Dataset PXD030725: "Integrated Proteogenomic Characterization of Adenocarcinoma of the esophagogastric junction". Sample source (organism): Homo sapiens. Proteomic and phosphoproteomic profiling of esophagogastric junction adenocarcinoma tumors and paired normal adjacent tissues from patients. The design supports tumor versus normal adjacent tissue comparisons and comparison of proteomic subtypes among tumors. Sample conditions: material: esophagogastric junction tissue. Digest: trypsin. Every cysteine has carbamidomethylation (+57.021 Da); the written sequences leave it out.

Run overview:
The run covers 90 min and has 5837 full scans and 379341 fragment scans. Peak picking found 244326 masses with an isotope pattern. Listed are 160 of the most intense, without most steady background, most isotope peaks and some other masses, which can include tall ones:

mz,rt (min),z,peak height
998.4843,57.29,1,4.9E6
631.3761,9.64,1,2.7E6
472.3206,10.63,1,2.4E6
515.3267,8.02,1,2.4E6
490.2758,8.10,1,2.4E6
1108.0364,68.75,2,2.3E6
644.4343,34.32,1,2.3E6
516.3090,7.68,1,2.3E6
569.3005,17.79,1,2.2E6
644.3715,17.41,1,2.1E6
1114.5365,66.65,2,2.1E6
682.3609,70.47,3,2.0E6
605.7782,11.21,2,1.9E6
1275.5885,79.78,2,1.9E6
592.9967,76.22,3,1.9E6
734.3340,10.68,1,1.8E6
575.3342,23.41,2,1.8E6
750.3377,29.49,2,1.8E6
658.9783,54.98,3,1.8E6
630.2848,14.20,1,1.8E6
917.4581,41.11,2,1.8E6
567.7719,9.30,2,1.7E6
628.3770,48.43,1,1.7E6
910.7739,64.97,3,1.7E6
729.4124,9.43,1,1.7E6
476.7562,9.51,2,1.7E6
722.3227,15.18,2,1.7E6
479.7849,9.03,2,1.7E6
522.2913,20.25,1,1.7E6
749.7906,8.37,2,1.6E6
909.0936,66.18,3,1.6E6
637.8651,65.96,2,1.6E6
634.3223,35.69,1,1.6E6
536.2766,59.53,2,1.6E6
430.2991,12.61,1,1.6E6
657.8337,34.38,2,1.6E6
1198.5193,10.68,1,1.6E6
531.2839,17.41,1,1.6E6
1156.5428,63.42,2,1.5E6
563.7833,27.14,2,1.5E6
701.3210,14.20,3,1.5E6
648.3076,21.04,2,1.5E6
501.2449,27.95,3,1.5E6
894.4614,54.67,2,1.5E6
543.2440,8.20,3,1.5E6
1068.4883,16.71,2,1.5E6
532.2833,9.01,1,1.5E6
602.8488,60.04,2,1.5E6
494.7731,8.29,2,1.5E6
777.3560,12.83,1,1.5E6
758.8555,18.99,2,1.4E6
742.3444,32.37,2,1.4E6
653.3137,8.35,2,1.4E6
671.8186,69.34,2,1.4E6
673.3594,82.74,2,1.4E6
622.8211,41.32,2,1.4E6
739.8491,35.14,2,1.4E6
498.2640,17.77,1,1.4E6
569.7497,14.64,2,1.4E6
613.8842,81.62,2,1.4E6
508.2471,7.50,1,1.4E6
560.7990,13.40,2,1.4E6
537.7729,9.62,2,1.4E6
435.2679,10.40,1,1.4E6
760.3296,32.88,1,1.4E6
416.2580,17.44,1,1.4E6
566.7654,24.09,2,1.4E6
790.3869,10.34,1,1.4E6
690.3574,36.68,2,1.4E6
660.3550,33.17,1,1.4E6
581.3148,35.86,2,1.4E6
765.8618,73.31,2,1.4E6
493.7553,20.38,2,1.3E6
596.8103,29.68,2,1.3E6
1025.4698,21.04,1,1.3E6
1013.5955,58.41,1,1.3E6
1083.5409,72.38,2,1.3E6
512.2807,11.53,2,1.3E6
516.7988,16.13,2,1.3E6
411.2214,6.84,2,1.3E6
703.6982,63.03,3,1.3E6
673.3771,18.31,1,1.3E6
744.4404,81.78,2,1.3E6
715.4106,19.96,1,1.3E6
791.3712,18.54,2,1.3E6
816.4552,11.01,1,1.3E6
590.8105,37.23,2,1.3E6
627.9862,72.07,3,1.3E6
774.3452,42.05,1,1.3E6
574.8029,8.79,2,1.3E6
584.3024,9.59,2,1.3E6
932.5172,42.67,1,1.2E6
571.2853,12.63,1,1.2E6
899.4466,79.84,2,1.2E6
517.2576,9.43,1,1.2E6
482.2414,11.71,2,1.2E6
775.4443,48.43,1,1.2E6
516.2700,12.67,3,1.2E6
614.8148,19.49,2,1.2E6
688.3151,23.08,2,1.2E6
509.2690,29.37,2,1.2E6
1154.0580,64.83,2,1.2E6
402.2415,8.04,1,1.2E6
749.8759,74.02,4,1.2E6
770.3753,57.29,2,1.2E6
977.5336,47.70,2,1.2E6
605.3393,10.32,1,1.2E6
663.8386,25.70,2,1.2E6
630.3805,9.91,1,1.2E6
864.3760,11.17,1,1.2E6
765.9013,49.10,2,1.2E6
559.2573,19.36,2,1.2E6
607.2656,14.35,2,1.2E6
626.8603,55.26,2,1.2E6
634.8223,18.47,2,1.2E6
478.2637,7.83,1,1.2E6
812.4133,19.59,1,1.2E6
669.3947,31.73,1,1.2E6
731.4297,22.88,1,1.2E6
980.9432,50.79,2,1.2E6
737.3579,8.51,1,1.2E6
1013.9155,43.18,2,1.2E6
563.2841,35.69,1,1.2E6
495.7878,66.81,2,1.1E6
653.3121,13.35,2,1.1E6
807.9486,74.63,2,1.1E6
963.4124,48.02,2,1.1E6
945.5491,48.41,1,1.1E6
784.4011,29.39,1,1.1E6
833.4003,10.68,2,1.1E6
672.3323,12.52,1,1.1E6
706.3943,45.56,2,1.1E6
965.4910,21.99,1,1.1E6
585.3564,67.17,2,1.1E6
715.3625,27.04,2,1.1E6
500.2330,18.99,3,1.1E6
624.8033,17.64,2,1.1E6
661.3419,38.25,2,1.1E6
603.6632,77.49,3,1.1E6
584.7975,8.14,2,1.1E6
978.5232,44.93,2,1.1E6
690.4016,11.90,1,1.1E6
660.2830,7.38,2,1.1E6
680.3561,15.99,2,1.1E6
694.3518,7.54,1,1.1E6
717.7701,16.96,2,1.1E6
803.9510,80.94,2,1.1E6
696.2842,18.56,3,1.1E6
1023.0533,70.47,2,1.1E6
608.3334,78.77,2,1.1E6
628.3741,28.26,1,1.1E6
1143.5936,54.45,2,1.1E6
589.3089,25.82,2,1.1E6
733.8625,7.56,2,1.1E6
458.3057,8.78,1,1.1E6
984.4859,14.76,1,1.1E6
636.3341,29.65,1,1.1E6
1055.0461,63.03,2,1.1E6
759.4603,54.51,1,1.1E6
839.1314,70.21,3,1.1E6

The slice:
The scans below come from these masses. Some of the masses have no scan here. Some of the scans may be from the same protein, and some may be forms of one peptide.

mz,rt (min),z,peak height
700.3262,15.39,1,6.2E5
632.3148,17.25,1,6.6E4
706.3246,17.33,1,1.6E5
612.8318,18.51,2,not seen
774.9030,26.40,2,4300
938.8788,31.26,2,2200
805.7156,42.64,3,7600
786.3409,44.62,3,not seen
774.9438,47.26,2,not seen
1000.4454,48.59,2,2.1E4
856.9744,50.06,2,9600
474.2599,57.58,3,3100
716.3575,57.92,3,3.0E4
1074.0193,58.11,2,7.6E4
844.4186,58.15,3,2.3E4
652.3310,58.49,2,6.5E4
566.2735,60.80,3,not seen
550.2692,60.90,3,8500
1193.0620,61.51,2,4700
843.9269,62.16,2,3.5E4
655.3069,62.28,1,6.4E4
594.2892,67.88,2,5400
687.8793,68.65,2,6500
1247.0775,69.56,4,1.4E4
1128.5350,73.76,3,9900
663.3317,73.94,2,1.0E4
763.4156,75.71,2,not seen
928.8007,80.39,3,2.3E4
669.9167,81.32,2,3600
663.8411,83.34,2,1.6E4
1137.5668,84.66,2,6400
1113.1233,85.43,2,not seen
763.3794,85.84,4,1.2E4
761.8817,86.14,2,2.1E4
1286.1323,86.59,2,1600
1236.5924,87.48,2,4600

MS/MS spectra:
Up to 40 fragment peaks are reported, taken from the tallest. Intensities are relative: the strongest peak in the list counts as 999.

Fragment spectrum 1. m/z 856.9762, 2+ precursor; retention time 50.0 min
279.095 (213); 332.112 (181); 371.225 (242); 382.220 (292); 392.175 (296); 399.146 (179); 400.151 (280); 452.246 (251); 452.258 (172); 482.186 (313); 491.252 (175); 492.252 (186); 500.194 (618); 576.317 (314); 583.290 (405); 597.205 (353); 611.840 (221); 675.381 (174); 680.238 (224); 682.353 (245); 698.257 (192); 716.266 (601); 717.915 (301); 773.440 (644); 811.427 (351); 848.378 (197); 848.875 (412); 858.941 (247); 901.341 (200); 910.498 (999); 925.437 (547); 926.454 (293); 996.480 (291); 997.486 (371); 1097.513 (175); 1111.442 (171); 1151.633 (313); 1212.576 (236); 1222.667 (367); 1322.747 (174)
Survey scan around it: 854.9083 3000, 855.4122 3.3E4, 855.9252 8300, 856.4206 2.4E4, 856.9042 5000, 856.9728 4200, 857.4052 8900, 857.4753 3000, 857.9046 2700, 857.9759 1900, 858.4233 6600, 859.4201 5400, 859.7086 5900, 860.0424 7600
Identified fragments:
* 773.440 = y7+
* 910.498 = y8+
* 1151.633 = y10+
* 576.317 = y10++
* 1222.667 = y11+
* 611.840 = y11++
* 717.915 = y13++
* 279.095 = b2+
* 392.175 = b3+
* 491.252 = b4+
* 675.381 = b6+
Call: DYIVALQHPVTTDIK (90%)

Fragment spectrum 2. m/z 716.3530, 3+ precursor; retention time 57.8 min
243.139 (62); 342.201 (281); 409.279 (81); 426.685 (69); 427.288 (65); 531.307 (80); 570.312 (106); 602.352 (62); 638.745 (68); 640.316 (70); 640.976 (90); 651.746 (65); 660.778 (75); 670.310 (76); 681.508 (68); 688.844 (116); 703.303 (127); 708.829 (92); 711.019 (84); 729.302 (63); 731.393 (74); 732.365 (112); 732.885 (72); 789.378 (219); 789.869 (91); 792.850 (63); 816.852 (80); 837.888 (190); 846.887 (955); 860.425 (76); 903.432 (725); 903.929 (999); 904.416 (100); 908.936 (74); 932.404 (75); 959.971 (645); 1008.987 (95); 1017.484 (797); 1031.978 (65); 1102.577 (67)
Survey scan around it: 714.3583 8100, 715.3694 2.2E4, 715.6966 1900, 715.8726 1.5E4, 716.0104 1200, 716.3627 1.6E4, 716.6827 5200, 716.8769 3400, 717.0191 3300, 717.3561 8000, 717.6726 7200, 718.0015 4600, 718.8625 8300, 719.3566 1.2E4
Identified fragments:
* 531.307 = y5+
* 602.352 = y6+
* 731.393 = y7+
* 860.425 = y8+
* 1102.577 = y10+
* 789.378 = y14++
* 846.887 = y15++
* 903.432 = y16++
* 959.971 = y17++
* 640.316 = y17+++
* 1017.484 = y18++
* 342.201 = b3+
* 570.312 = b5+
* 932.404 = b8+
* 708.829 = b12++
* 837.888 = y15-H2O++
* 1008.987 = y18-NH3++
* 903.929 = y16++ isotope
Call: IDLLDDSCIKNEEAEALAK (99%)

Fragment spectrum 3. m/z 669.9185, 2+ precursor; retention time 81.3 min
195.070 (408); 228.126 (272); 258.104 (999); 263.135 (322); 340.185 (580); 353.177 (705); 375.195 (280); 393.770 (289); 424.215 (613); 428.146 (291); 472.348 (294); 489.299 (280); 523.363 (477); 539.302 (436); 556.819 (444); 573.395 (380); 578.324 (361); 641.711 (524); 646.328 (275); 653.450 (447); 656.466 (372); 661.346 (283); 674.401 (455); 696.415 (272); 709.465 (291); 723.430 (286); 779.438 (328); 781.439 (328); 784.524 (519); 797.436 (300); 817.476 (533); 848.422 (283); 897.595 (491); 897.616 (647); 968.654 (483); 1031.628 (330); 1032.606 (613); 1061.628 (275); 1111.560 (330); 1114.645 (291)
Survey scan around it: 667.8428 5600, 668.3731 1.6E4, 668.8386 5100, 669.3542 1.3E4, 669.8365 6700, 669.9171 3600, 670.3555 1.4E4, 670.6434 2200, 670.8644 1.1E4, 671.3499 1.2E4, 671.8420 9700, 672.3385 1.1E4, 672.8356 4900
Identified fragments:
* 472.348 = y4+
* 656.466 = y6+
* 784.524 = y7+
* 897.616 = y8+
* 968.654 = y9+
* 258.104 = b2+
* 353.177 = b3-H2O+
* 424.215 = b4-H2O+
* 779.438 = b7-NH3+
* 1061.628 = b10-H2O+
Call: EQLALQLAVLLK (99%)

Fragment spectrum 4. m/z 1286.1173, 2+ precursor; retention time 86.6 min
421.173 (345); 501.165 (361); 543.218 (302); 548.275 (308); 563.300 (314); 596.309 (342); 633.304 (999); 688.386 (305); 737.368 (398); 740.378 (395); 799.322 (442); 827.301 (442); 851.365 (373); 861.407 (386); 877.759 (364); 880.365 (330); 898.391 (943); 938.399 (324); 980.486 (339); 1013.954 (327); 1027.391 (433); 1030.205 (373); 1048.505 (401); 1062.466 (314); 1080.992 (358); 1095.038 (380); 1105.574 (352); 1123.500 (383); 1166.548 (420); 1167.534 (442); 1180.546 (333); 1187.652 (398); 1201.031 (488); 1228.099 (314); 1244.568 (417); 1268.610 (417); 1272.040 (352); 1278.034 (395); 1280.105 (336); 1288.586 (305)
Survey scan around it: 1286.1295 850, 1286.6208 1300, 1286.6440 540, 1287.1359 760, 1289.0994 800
Identified fragments:
* 548.275 = y4+
* 851.365 = y7+
* 799.322 = b7+
* 898.391 = b8+
* 938.399 = b9-NH3+
Call: GYYEQTGVGPLPVVLFN(deam)GMPFER (25%)

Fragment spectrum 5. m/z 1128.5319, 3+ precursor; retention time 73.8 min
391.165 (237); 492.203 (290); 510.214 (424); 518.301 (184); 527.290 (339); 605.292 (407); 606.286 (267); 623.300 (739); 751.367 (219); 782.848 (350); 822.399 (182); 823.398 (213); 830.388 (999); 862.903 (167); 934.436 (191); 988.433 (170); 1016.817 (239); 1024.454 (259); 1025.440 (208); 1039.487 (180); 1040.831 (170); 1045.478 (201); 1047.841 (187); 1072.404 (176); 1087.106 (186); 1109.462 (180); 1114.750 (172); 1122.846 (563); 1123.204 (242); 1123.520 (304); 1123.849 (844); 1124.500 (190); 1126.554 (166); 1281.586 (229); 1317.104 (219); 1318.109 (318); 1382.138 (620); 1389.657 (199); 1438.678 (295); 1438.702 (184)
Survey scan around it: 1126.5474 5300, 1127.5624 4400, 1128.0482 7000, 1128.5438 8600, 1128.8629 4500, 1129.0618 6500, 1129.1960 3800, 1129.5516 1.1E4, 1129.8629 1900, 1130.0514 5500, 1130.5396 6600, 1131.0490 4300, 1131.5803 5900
Identified fragments:
* 527.290 = y5+
* 830.388 = y15++
* 1281.586 = y23++
* 1317.104 = y24++
* 510.214 = b5+
* 623.300 = b6+
* 751.367 = b7+
* 822.399 = b8+
* 391.165 = b4-H2O+
* 492.203 = b5-H2O+
* 605.292 = b6-H2O+
* 1122.846 = parent-NH3+++
Call: SYSATIQAFQQIAADEPPPEGCNSFFSVHGK (60%)

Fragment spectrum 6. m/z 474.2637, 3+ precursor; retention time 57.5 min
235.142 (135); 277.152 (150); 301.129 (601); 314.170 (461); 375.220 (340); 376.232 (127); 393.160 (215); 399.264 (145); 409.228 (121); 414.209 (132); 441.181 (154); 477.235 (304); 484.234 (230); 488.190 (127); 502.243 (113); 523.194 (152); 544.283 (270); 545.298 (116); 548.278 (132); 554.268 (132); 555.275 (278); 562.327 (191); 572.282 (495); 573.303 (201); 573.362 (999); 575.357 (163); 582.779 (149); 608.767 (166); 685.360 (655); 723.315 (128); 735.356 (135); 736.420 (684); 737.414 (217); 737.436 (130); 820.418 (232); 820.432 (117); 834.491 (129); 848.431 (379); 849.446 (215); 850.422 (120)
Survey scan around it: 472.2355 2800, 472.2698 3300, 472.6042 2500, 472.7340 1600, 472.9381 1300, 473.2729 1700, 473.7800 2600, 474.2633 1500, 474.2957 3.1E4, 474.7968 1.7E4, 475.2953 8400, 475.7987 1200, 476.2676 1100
Identified fragments:
* 375.220 = y3+
* 573.362 = y5+
* 736.420 = y6+
* 301.129 = b2+
* 414.209 = b3+
* 572.282 = b5+
* 685.360 = b6+
* 848.431 = b7+
* 554.268 = b5-H2O+
* 544.283 = a5+
* 820.432 = a7+
* 277.152 = int(LY)
* 314.170 = int(VVD)
* 477.235 = int(YVVD)
Call: YHISALYVVDLK (99%)

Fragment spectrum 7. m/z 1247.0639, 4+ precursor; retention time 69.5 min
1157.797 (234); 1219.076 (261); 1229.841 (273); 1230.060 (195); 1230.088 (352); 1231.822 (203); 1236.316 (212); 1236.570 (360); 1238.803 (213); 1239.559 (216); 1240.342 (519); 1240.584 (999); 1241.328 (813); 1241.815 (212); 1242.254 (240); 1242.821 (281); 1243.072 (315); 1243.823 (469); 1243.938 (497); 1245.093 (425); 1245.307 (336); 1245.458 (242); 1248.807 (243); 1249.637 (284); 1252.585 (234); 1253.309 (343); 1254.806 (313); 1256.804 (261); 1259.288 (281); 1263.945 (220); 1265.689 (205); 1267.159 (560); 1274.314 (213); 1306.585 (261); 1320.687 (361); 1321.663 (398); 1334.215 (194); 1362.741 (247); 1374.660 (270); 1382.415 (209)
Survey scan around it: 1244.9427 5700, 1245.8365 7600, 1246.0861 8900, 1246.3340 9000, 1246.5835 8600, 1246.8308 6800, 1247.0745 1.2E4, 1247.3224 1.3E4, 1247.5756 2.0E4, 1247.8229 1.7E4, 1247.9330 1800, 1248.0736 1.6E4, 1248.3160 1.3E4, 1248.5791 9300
Identified fragments: no ion series assigned
Call: no peptide assigned

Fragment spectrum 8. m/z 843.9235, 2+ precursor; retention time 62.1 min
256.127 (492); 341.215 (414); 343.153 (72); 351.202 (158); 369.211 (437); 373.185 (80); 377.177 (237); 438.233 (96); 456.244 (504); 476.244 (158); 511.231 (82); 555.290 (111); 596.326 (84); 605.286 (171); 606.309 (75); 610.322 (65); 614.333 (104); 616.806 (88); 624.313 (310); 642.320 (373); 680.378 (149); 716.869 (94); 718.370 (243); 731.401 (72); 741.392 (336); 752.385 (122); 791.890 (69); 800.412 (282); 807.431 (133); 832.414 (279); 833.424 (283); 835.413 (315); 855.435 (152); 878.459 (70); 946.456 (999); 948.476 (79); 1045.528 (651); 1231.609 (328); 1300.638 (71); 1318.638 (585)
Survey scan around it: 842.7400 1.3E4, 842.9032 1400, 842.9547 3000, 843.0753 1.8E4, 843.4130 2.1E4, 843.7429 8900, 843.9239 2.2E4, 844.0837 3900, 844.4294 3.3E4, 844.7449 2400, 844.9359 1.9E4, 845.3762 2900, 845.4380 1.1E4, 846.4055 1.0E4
Identified fragments:
* 377.177 = y3+
* 476.244 = y4+
* 605.286 = y5+
* 718.370 = y6+
* 832.414 = y7+
* 946.456 = y8+
* 1045.528 = y9+
* 1231.609 = y10+
* 1318.638 = y11+
* 800.412 = y14++
* 256.127 = b3+
* 369.211 = b4+
* 456.244 = b5+
* 642.320 = b6+
* 741.392 = b7+
* 855.435 = b8+
* 1300.638 = y11-H2O+
* 791.890 = y14-NH3++
* 351.202 = b4-H2O+
* 438.233 = b5-H2O+
* 624.313 = b6-H2O+
* 341.215 = a4+
* 835.413 = parent-NH3++
* 373.185 = int(SWV)
* 555.290 = int(PAISW)
* 833.424 = y7+ isotope
Call: SPAISWVNNLEVDSR (99%)

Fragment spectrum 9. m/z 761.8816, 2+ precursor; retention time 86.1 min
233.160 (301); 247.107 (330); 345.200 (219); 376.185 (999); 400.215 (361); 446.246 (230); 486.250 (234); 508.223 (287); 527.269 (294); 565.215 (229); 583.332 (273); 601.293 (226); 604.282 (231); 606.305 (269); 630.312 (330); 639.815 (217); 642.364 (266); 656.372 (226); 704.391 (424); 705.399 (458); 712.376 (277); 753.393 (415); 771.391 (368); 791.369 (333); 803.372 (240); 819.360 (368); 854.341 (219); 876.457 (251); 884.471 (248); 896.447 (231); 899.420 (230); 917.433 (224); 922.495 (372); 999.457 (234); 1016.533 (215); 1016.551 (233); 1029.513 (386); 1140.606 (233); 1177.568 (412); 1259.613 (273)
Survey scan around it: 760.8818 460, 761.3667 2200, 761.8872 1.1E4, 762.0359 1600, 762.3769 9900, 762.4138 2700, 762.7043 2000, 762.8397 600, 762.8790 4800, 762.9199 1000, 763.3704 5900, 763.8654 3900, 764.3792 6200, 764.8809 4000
Identified fragments:
* 704.391 = y6+
* 1016.533 = y9+
* 376.185 = b3+
* 604.282 = b5+
* 819.360 = b7+
* 1029.513 = b9+
* 1259.613 = b11-H2O+
* 233.160 = a2+
* 791.369 = a7+
Call: FLDMPQSPLFTLN (80%)

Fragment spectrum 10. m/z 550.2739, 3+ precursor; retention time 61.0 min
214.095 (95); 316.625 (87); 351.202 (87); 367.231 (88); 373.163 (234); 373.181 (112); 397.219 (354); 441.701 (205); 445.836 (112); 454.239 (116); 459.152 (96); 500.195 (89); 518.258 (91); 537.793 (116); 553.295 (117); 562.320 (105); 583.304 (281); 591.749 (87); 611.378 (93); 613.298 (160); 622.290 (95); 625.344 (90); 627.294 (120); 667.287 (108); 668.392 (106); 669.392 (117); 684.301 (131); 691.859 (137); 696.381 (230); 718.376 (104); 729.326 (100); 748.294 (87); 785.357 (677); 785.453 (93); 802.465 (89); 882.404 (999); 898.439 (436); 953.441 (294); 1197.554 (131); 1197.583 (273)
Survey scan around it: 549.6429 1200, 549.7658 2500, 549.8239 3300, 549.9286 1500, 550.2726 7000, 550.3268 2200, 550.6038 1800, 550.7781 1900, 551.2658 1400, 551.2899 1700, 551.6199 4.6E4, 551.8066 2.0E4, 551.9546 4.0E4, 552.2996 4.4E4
Identified fragments:
* 613.298 = y5+
* 785.357 = y7+
* 882.404 = y8+
* 441.701 = y8++
* 953.441 = y9+
* 397.219 = b3+
* 583.304 = b4+
* 696.381 = b5+
* 668.392 = a5+
* 373.163 = int(WW)
* 500.195 = int(PGDET)
Call: PLWWIAPGDETAHR (90%)

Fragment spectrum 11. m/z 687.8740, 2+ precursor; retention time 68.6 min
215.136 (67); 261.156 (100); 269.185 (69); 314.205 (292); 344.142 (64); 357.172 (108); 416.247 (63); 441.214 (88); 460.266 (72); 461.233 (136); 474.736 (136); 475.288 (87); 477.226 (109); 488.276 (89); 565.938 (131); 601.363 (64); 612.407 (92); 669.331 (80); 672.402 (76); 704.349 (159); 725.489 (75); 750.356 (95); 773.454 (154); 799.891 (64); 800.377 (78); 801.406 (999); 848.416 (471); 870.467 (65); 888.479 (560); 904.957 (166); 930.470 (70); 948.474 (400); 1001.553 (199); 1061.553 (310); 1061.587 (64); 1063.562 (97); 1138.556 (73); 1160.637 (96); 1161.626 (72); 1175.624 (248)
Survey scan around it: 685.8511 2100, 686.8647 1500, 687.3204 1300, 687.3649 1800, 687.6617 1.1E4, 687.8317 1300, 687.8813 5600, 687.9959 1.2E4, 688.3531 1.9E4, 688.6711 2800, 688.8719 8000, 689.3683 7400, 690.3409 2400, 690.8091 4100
Identified fragments:
* 477.226 = y5+
* 704.349 = y7+
* 801.406 = y8+
* 948.474 = y9+
* 474.736 = y9++
* 1061.553 = y10+
* 1160.637 = y11+
* 215.136 = b2+
* 314.205 = b3+
* 930.470 = y9-H2O+
* 261.156 = int(LF)
* 357.172 = int(IDAG)
Call: TLVLFPNIDAGSK (99%)
Another precursor seems to contribute: SLSSLDTALAELR (2+), giving y4+ 488.276, y5+ 601.363, y6+ 672.402, y9+ 1001.553

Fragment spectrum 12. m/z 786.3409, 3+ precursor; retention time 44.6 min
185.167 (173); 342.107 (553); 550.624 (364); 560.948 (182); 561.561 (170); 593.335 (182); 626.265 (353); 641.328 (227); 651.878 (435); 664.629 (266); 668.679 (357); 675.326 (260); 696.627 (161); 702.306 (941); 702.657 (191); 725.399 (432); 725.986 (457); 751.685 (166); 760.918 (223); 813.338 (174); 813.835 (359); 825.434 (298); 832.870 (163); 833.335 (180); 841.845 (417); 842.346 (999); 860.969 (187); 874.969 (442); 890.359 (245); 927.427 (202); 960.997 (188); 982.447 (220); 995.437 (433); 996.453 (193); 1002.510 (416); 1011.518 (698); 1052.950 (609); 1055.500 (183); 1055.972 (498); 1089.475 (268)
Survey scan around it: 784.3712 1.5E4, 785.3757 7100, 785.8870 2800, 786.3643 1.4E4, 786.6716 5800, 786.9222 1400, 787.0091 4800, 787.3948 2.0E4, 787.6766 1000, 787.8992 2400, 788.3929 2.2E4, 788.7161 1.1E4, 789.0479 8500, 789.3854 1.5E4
Identified fragments: no ion series assigned
Call: no reliable match

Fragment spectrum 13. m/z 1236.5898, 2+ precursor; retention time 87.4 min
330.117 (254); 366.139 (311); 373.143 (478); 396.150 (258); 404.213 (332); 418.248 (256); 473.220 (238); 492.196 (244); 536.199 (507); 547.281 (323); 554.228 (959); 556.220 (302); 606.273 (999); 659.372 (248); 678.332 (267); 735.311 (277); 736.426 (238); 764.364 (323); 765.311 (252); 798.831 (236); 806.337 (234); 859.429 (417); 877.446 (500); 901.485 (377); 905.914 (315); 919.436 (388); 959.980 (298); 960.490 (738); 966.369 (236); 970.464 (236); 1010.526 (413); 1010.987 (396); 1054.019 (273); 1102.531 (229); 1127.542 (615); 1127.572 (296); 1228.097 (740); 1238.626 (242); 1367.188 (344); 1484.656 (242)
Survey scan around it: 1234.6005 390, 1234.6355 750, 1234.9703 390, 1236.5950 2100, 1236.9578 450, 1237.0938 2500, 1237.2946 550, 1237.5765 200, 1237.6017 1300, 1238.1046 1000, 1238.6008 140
Identified fragments:
* 404.213 = y3+
* 606.273 = y5+
* 735.311 = y6+
* 806.337 = y7+
* 919.436 = y8+
* 959.980 = y17++
* 1010.526 = y18++
* 1054.019 = y19++
* 1127.572 = y20++
* 366.139 = b2+
* 554.228 = b4+
* 764.364 = b6+
* 877.446 = b7+
* 859.429 = b7-H2O+
* 1228.097 = parent-NH3++
Call: W(diox)FSTPLLLEASEFLAEDSQEK (90%)

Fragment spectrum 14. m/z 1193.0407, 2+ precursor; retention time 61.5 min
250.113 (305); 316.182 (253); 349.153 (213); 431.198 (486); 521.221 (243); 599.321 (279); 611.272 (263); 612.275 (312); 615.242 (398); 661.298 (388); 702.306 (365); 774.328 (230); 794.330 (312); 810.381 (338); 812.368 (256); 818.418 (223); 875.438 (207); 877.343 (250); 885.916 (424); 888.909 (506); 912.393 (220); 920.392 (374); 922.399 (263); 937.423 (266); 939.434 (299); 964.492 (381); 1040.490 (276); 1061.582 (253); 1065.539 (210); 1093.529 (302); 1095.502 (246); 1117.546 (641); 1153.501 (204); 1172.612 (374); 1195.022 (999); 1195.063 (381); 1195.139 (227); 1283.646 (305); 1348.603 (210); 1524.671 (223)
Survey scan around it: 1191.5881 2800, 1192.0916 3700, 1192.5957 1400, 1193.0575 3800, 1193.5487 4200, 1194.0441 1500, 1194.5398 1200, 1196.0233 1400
Identified fragments:
* 599.321 = y5+
* 1117.546 = y9+
* 937.423 = y16++
* 349.153 = b3+
* 611.272 = b5+
* 810.381 = b7+
* 939.434 = b8+
* 1153.501 = b10+
* 922.399 = b8-NH3+
Call: AYNYVAQEVDDYHAFQTLTH (55%)

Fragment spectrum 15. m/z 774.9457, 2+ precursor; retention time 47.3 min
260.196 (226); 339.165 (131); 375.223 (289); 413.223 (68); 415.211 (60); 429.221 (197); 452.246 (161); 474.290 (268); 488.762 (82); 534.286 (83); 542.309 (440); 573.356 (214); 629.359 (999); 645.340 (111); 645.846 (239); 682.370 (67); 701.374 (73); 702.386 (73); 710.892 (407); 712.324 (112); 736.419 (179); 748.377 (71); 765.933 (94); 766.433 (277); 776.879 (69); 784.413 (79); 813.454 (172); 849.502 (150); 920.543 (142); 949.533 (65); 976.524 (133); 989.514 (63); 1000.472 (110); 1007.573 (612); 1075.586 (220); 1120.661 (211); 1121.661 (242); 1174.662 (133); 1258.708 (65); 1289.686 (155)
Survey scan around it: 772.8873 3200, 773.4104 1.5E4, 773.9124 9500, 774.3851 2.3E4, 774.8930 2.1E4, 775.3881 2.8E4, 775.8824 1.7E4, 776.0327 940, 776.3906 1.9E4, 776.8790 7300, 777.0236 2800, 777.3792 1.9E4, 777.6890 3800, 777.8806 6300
Relative to scan 6, this peptide measures about 128.11 Da heavier. Recurring here: that scan's y3+, y5+ and y6+. Shifted by that mass: that scan's b3+ to 542.309 (b4+ here), b6+ to 813.454 (b7+ here), b7+ to 976.524 (b8+ here).
Identified fragments:
* 260.196 = y2+
* 375.223 = y3+
* 474.290 = y4+
* 573.356 = y5+
* 736.419 = y6+
* 849.502 = y7+
* 920.543 = y8+
* 1007.573 = y9+
* 1120.661 = y10+
* 629.359 = y11++
* 710.892 = y12++
* 429.221 = b3+
* 542.309 = b4+
* 813.454 = b7+
* 976.524 = b8+
* 488.762 = b8++
* 1075.586 = b9+
* 1174.662 = b10+
* 1289.686 = b11+
* 645.340 = b11++
* 702.386 = y12-NH3++
* 682.370 = b6-H2O+
* 765.933 = parent-H2O++
* 766.433 = parent-NH3++
* 1121.661 = y10+ isotope
Call: KYHISALYVVDLK (99%)

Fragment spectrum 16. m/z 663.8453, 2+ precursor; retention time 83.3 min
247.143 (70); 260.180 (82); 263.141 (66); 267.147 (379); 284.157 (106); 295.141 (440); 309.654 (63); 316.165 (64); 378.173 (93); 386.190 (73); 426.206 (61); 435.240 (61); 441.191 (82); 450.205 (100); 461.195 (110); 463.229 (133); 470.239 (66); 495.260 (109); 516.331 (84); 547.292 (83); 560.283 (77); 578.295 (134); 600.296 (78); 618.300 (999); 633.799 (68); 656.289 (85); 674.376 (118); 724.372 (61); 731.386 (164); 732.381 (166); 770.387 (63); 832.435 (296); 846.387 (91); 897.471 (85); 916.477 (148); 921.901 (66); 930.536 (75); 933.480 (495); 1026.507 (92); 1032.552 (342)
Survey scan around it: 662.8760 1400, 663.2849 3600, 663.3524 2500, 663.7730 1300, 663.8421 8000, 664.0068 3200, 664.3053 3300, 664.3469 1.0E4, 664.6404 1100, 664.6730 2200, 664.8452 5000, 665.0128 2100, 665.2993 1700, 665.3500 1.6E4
Identified fragments:
* 618.300 = y5+
* 309.654 = y5++
* 731.386 = y6+
* 832.435 = y7+
* 933.480 = y8+
* 1032.552 = y9+
* 295.141 = b2+
* 495.260 = b4+
* 578.295 = b5-H2O+
* 267.147 = a2+
* 247.143 = int(FV)
* 316.165 = int(PAF)
Call: FFVTTLPAFFH (99%)

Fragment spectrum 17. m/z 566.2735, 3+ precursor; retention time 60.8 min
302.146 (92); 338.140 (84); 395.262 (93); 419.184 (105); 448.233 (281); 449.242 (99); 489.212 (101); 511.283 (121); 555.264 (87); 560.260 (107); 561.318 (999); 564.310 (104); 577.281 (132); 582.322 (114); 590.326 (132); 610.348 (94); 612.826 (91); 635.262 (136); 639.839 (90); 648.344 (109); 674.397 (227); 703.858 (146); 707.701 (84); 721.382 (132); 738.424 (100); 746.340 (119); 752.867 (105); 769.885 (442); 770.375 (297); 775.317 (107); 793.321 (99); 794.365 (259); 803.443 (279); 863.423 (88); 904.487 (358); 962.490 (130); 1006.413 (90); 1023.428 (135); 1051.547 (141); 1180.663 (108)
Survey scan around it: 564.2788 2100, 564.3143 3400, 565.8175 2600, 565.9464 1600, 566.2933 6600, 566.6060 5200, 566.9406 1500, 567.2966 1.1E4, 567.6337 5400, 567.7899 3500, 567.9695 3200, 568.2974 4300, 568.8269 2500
Identified fragments: no ion series assigned
Call: unidentified

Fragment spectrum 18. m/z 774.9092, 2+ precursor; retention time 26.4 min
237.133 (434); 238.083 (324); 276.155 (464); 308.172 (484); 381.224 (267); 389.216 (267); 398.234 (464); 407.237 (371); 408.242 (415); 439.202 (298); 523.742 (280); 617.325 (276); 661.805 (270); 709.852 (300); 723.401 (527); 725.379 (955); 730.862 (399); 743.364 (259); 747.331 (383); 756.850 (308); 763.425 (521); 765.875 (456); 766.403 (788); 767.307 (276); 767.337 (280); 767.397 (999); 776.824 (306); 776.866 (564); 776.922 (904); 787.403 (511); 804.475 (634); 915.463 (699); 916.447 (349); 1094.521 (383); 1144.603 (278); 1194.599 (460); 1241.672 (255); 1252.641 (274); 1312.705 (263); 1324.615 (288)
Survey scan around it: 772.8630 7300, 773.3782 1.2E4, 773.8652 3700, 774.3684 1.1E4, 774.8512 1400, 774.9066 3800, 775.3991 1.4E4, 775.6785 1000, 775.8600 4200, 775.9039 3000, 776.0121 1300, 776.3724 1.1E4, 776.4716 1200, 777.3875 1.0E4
Identified fragments:
* 787.403 = y8+
* 915.463 = y9+
* 1241.672 = y12+
* 1312.705 = y13+
* 725.379 = y14++
* 237.133 = b2+
* 308.172 = b3+
* 407.237 = b4+
* 766.403 = parent-NH3++
Call: VHAVNLQQAGLADGR (90%)

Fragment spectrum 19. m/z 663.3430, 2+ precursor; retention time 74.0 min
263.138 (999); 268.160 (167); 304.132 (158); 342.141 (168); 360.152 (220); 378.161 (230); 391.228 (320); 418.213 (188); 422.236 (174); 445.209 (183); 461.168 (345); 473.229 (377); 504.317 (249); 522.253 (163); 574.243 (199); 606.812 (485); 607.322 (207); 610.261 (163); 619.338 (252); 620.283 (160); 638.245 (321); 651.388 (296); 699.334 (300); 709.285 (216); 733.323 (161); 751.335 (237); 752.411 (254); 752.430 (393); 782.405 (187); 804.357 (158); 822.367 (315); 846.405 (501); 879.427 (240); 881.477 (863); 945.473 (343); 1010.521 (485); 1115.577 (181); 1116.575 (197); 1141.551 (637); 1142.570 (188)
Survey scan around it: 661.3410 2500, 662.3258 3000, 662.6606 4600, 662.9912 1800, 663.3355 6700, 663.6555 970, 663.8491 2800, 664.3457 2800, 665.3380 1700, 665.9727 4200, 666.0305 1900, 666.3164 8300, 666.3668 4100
Identified fragments:
* 263.138 = y2+
* 391.228 = y3+
* 504.317 = y4+
* 651.388 = y5+
* 752.430 = y6+
* 881.477 = y7+
* 1010.521 = y8+
* 1141.551 = y9+
* 606.812 = y10++
* 445.209 = b4+
* 822.367 = b7+
* 804.357 = b7-H2O+
* 1142.570 = b10-H2O+
* 461.168 = int(AMEE)
Call: LAMEETFLKPF (99%)

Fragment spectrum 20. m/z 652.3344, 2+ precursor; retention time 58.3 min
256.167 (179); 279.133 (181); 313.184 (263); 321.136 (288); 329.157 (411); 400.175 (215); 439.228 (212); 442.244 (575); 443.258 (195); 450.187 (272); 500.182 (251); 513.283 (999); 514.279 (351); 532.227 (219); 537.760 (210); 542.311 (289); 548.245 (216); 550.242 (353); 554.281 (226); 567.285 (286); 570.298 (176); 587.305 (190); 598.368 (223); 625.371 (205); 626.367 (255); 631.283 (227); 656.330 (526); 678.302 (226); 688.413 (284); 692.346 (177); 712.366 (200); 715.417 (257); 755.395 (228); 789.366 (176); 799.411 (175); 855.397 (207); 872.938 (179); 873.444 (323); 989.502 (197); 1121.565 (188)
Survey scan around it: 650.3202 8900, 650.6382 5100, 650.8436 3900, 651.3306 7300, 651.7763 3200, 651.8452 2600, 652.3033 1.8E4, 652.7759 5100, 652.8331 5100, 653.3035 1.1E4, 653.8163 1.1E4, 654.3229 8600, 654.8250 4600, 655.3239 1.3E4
Identified fragments:
* 321.136 = y3+
* 550.242 = y5+
* 678.302 = y6+
* 442.244 = b4+
* 513.283 = b5+
* 626.367 = b6+
* 532.227 = y5-H2O+
* 598.368 = a6+
* 313.184 = int(ALQ)
* 329.157 = int(WAA)
Call: AIWAALQTQTSN (80%)

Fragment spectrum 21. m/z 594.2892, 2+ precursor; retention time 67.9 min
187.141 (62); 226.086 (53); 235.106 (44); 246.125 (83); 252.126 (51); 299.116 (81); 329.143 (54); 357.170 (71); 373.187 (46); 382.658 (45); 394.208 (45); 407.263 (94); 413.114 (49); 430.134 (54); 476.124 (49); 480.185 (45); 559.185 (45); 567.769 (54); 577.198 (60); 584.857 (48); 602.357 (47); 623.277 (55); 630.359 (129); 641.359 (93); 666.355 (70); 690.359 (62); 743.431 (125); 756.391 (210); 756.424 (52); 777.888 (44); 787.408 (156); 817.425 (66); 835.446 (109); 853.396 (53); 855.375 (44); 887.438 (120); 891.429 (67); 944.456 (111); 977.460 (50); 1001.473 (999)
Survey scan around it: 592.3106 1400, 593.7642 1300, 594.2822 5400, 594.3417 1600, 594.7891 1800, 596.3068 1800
Identified fragments:
* 407.263 = y3+
* 641.359 = y5+
* 756.391 = y6+
* 887.438 = y7+
* 944.456 = y8+
* 1001.473 = y9+
* 235.106 = int(FS)
Call: SVGGMDFSLFK (99%)

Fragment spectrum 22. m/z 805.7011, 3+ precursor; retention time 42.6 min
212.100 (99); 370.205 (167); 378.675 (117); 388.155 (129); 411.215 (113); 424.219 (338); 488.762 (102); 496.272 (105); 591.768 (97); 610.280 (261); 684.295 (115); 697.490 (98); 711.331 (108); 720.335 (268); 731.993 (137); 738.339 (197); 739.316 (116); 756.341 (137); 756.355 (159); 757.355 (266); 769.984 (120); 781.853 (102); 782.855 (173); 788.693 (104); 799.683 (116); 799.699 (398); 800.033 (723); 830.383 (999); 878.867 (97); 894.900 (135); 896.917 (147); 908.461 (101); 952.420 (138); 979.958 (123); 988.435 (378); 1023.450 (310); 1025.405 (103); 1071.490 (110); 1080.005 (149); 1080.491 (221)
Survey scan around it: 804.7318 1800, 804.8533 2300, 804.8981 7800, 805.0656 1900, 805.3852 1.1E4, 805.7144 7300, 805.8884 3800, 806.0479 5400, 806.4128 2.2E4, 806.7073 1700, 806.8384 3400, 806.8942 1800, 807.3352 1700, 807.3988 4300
Identified fragments:
* 411.215 = y7++
* 908.461 = y8+
* 591.768 = y10++
* 781.853 = y14++
* 830.383 = y15++
* 894.900 = y16++
* 952.420 = y17++
* 1023.450 = y19++
* 1080.005 = y20++
* 720.335 = y20+++
* 370.205 = b3+
* 756.355 = b7+
* 1071.490 = y20-NH3++
* 424.219 = b4-NH3+
* 610.280 = b6-NH3+
* 738.339 = b7-H2O+
* 739.316 = b7-NH3+
* 799.699 = parent-H2O+++
* 800.033 = parent-NH3+++
Call: QQIAADEPPPEGCNSFFSVHGK (90%)

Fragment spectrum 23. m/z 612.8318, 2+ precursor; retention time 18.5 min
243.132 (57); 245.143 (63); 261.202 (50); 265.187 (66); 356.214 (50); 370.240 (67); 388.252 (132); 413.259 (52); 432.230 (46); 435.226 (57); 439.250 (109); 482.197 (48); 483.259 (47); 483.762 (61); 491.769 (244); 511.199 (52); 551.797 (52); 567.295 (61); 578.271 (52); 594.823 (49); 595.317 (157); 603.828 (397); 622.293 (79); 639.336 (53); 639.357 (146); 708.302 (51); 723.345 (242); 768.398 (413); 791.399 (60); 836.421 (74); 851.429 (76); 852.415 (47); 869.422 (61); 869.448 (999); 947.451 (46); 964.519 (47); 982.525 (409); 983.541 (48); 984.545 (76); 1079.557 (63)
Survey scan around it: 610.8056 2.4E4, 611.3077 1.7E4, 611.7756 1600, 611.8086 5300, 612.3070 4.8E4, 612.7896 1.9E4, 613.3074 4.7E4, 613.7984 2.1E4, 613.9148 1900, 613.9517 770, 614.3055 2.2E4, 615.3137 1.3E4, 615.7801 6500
Identified fragments:
* 388.252 = y3+
* 639.357 = y5+
* 768.398 = y6+
* 869.448 = y7+
* 435.226 = y7++
* 982.525 = y8+
* 491.769 = y8++
* 243.132 = b2+
* 356.214 = b3+
* 851.429 = y7-H2O+
* 852.415 = y7-NH3+
* 964.519 = y8-H2O+
* 483.259 = y8-NH3++
* 439.250 = b4-H2O+
* 947.451 = b8-H2O+
* 603.828 = parent-H2O++
* 482.197 = int(TENH)
Call: ELLTENHQLK (99%)

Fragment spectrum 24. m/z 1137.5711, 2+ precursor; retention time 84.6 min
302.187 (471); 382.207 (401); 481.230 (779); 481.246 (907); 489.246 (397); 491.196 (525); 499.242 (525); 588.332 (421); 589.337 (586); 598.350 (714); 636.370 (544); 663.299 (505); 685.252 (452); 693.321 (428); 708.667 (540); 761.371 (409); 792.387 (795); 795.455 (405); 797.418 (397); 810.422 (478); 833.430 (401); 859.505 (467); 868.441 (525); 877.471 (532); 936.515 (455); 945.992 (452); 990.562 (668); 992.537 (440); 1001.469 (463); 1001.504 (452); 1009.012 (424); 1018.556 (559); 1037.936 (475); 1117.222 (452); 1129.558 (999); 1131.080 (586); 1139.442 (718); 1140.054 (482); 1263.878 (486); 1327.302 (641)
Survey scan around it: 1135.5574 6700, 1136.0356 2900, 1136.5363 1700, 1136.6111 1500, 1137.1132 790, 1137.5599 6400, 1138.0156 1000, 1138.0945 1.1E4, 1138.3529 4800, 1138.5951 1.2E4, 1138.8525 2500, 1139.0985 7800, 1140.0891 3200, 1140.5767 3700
Identified fragments:
* 588.332 = y5+
* 1009.012 = y17++
* 499.242 = b4+
* 481.246 = b4-H2O+
Call: EQQIETVCETIQNLVDNIK (60%)

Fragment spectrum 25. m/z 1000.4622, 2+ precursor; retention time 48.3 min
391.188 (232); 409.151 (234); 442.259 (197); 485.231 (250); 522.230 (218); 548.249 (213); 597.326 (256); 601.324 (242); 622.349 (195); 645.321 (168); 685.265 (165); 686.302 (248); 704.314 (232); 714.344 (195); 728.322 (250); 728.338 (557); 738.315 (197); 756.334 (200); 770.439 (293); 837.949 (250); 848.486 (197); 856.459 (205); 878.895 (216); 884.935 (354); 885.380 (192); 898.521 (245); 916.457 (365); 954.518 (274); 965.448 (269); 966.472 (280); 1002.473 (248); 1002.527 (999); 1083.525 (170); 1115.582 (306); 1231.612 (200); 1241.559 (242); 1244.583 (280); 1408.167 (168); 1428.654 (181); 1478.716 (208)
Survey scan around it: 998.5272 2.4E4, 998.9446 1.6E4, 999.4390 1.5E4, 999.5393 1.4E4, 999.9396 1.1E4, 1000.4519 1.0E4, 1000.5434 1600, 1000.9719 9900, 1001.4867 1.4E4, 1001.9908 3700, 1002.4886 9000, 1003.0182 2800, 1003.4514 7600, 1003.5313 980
Identified fragments:
* 1244.583 = y12+
* 704.314 = y13++
* 1478.716 = y14+
* 522.230 = b4+
* 756.334 = b6+
* 885.380 = b7+
* 738.315 = b6-H2O+
* 728.338 = a6+
Call: LMYNAYEGCANALTSPPK (60%)

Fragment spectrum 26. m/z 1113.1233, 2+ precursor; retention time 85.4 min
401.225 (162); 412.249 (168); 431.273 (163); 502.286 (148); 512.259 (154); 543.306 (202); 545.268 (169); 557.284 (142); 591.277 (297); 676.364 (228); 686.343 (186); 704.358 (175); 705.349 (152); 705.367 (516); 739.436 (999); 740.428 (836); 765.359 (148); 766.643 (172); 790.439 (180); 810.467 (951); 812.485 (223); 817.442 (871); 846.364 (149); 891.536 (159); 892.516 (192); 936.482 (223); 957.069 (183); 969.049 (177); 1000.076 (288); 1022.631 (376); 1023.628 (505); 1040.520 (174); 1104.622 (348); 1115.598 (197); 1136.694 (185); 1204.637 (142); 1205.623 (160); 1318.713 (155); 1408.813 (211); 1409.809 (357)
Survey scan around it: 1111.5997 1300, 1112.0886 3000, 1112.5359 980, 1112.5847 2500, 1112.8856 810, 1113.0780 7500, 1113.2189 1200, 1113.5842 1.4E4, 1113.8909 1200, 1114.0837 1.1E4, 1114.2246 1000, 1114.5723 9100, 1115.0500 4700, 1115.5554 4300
Identified fragments:
* 543.306 = y5+
* 739.436 = y7+
* 810.467 = y8+
* 1022.631 = y10+
* 1408.813 = y14+
* 891.536 = y17++
* 591.277 = b5+
* 704.358 = b6+
* 817.442 = b7+
* 892.516 = y9-NH3+
* 686.343 = b6-H2O+
* 676.364 = a6+
* 1104.622 = parent-NH3++
* 1409.809 = y14+ isotope
Call: IDSQFLIGDTLLVAPVLEPGK (90%)

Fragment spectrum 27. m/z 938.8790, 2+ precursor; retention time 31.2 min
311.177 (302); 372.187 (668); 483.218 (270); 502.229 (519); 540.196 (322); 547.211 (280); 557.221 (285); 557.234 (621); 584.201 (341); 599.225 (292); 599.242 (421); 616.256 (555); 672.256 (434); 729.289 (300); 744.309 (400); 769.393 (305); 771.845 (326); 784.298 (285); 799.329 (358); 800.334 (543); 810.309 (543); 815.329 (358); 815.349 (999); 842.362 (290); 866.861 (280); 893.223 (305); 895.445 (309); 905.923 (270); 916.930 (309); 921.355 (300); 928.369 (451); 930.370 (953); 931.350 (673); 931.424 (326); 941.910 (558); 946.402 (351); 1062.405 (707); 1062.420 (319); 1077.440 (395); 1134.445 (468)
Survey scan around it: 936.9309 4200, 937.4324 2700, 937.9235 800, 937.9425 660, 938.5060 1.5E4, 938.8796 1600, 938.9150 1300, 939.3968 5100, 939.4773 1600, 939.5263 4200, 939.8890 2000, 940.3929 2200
Identified fragments:
* 557.234 = y4+
* 672.256 = y5+
* 800.334 = y6+
* 931.350 = y7+
* 1062.405 = y8+
* 810.309 = y13++
* 866.861 = y14++
* 372.187 = b4+
* 616.256 = b6+
* 744.309 = b7+
* 815.349 = b8+
* 946.402 = b9+
* 1077.440 = b10+
* 483.218 = b5-H2O+
* 599.225 = b6-NH3+
* 928.369 = b9-H2O+
* 930.370 = parent-NH3++
Call: SGLNEDQAMMQDCYSK (99%)

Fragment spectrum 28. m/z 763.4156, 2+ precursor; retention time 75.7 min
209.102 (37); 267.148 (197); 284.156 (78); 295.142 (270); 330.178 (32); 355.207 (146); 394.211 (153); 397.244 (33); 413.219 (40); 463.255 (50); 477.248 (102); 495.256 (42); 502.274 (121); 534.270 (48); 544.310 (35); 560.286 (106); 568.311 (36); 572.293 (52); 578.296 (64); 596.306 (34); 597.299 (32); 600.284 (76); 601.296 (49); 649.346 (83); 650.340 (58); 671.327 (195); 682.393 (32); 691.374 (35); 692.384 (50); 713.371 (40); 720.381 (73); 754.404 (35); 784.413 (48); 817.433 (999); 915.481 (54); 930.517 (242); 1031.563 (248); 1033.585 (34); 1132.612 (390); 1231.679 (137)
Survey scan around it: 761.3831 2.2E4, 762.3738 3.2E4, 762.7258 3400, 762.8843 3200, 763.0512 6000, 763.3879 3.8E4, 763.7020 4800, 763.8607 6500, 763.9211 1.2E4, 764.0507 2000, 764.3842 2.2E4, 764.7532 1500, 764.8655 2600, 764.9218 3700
Relative to scan 16, this peptide measures about 199.14 Da heavier. Recurring here: that scan's b2+ and b4+. Moved by the same mass: that scan's y5+ to 817.433 (y7+ here), y6+ to 930.517 (y8+ here), y7+ to 1031.563 (y9+ here), y8+ to 1132.612 (y10+ here), y9+ to 1231.679 (y11+ here).
Identified fragments:
* 355.207 = y3+
* 502.274 = y4+
* 649.346 = y5+
* 720.381 = y6+
* 817.433 = y7+
* 930.517 = y8+
* 1031.563 = y9+
* 1132.612 = y10+
* 1231.679 = y11+
* 295.142 = b2+
* 394.211 = b3+
* 495.256 = b4+
* 596.306 = b5+
* 477.248 = b4-H2O+
* 578.296 = b5-H2O+
* 691.374 = b6-H2O+
* 267.148 = a2+
* 568.311 = a5+
* 754.404 = parent-H2O++
* 209.102 = int(HA)
* 671.327 = int(PAFFHA)
Call: FFVTTLPAFFHAK (99%)

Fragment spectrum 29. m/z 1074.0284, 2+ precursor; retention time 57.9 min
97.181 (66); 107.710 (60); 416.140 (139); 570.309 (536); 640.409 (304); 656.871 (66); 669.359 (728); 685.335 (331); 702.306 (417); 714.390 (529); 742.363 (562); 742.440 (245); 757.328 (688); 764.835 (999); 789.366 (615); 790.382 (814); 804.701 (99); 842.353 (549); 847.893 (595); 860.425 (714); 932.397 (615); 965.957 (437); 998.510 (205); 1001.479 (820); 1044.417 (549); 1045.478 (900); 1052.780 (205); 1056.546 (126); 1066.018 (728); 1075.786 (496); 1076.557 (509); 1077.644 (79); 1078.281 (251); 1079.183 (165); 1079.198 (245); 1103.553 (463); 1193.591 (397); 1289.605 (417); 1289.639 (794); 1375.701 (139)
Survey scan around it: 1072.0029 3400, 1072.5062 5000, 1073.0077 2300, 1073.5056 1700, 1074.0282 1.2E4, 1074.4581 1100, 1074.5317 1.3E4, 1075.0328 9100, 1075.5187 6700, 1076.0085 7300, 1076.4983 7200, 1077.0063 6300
The same neutral mass as scan 2, at another charge and at about the same time. Shared peaks include scan 2's b5+, b8+, y8+ and y14++.
Identified fragments:
* 860.425 = y8+
* 789.366 = y14++
* 570.309 = b5+
* 685.335 = b6+
* 932.397 = b8+
* 1045.478 = b9+
* 764.835 = b13-NH3++
Call: IDLLDDSCIKNEEAEALAK (90%)

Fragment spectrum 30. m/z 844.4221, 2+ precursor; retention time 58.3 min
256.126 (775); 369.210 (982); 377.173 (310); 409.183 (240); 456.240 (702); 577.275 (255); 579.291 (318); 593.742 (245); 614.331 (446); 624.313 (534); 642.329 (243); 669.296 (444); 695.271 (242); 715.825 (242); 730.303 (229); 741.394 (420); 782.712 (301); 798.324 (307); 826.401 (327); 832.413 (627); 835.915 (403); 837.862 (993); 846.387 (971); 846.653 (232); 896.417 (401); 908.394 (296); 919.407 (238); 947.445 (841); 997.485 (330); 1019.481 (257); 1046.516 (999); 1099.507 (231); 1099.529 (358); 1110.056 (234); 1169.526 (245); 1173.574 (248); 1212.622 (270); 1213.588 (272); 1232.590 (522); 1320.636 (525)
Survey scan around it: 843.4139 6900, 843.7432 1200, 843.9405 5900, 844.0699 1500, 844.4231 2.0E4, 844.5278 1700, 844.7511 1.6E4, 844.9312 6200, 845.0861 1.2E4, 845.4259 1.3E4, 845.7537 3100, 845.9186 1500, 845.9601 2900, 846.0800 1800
Relative to scan 8, the neutral mass is about 1.00 Da heavier. The peaks in common include that scan's b3+, b4+, b5+, b6+, b7+, y3+ and y7+. Shifted by that mass: that scan's y8+ to 947.445, y9+ to 1046.516, y10+ to 1232.590.
Identified fragments:
* 377.173 = y3+
* 832.413 = y7+
* 947.445 = y8+
* 1046.516 = y9+
* 1232.590 = y10+
* 256.126 = b3+
* 369.210 = b4+
* 456.240 = b5+
* 642.329 = b6+
* 741.394 = b7+
* 624.313 = b6-H2O+
* 614.331 = a6+
* 835.915 = parent-NH3++
Call: SPAISWVN(deam)NLEVDSR (98%)

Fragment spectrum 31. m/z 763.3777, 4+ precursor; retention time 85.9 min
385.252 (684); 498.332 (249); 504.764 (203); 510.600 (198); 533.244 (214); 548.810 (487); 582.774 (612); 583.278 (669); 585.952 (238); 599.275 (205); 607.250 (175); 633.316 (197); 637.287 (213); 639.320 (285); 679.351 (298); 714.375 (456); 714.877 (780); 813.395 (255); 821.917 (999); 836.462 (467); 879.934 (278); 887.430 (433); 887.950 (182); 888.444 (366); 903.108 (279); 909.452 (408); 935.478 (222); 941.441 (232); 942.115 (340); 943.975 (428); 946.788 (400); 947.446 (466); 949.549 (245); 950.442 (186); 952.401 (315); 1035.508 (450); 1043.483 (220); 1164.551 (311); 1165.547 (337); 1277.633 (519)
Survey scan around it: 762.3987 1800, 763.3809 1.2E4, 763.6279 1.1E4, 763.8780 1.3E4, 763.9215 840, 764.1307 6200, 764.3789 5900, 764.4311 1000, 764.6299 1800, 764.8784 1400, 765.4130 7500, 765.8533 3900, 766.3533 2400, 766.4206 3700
Identified fragments:
* 385.252 = y3+
* 498.332 = y4+
* 836.462 = y7+
* 949.549 = y8+
* 548.810 = y9++
* 714.375 = y12++
* 821.917 = y14++
* 887.430 = y15++
* 943.975 = y16++
* 946.788 = y25+++
* 1035.508 = b10+
* 1164.551 = b11+
* 582.774 = b11++
* 1277.633 = b12+
* 639.320 = b12++
* 813.395 = y14-NH3++
* 935.478 = y16-NH3++
* 637.287 = int(PAHETT)
* 583.278 = b11++ isotope
* 714.877 = y12++ isotope
* 1165.547 = b11+ isotope
Call: IVDPAHETTAELMNTAEMFLSNHIPLR (90%)

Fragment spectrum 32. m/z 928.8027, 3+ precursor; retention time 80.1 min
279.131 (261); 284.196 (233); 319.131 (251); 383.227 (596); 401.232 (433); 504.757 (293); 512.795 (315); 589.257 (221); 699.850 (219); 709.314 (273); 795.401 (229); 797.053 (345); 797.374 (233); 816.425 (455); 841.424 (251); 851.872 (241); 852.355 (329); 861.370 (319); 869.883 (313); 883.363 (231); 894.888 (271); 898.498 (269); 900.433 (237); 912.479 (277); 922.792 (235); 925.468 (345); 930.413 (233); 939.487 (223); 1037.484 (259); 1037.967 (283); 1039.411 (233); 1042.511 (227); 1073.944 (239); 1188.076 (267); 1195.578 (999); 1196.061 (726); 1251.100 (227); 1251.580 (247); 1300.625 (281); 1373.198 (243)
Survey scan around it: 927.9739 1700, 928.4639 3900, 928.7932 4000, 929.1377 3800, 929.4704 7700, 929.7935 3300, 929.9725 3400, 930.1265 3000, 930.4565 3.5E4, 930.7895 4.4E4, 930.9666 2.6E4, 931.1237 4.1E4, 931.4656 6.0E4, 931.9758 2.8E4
Identified fragments: no ion series assigned
Call: not identified

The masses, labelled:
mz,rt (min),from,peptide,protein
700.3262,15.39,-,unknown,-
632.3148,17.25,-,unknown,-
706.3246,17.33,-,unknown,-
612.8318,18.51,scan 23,ELLTENHQLK,OPTN
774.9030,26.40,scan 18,VHAVNLQQAGLADGR,THBS3
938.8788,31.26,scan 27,SGLNEDQAMMQDCYSK,SMG1
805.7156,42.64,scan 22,QQIAADEPPPEGCNSFFSVHGK,UGGT1
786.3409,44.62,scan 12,unknown,-
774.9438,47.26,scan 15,KYHISALYVVDLK,UGGT1 (or a close relative)
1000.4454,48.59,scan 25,LMYNAYEGCANALTSPPK (uncertain),"SMG1, if the peptide is right"
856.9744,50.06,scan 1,DYIVALQHPVTTDIK,GNE
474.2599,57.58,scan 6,YHISALYVVDLK,UGGT1 (or a close relative)
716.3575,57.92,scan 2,IDLLDDSCIKNEEAEALAK,RAB23
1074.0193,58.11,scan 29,IDLLDDSCIKNEEAEALAK,RAB23
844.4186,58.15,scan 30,SPAISWVN(deam)NLEVDSR,UGGT1
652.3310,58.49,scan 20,AIWAALQTQTSN (uncertain),"UGGT1, if the peptide is right"
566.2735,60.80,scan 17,unknown,-
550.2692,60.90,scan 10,PLWWIAPGDETAHR,MYORG
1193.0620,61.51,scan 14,AYNYVAQEVDDYHAFQTLTH (uncertain),"UGGT1, if the peptide is right"
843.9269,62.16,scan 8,SPAISWVNNLEVDSR,UGGT1
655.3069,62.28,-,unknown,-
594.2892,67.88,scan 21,SVGGMDFSLFK,UGGT1
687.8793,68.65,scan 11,TLVLFPNIDAGSK,GNE
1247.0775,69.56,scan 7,unknown,-
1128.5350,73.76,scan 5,SYSATIQAFQQIAADEPPPEGCNSFFSVHGK (uncertain),"UGGT1, if the peptide is right"
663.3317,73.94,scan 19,LAMEETFLKPF,ATL1
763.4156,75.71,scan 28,FFVTTLPAFFHAK,TMX4
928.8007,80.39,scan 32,unknown,-
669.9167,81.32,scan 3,EQLALQLAVLLK,OPTN
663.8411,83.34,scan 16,FFVTTLPAFFH,TMX4
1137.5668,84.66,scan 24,EQQIETVCETIQNLVDNIK (uncertain),"SMG1, if the peptide is right"
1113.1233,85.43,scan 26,IDSQFLIGDTLLVAPVLEPGK,MYORG
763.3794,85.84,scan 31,IVDPAHETTAELMNTAEMFLSNHIPLR,UGGT1
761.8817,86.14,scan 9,FLDMPQSPLFTLN (uncertain),"UGGT1, if the peptide is right"
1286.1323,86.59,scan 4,GYYEQTGVGPLPVVLFN(deam)GMPFER (only a guess),"UGGT1, if the peptide is right"
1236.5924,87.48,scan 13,W(diox)FSTPLLLEASEFLAEDSQEK,UGGT1

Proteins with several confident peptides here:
- Scans 1 and 11: 2 peptides of Bifunctional UDP-N-acetylglucosamine 2-epimerase/N-acetylmannosamine kinase (GNE, Q9Y223). These scans cover residues 213-227 and 247-259 of its 722 residues.
- Scans 3 and 23: 2 peptides of Optineurin (OPTN, Q96CV9). These scans cover residues 46-55 and 490-501 of its 577 residues.
- Scans 6, 8, 13, 15, 21, 22, 30 and 31: 7 peptides of UDP-glucose:glycoprotein glucosyltransferase 1 (UGGT1, Q9NYU2). These scans cover residues 55-75, 135-156, 455-469, 502-528, 852-862 and 1411-1423 of its 1555 residues. 2 of the peptides could also come from a close relative. Scans 4, 5, 9, 14 and 20 may belong here too.
- Scans 10 and 26: 2 peptides of Myogenesis-regulating glycosidase (MYORG, Q6NSJ0). These scans cover residues 636-670 of its 714 residues.
- Scans 16 and 28: 2 peptides of Thioredoxin-related transmembrane protein 4 (TMX4, Q9H1E5). These scans cover residues 103-115 of its 349 residues.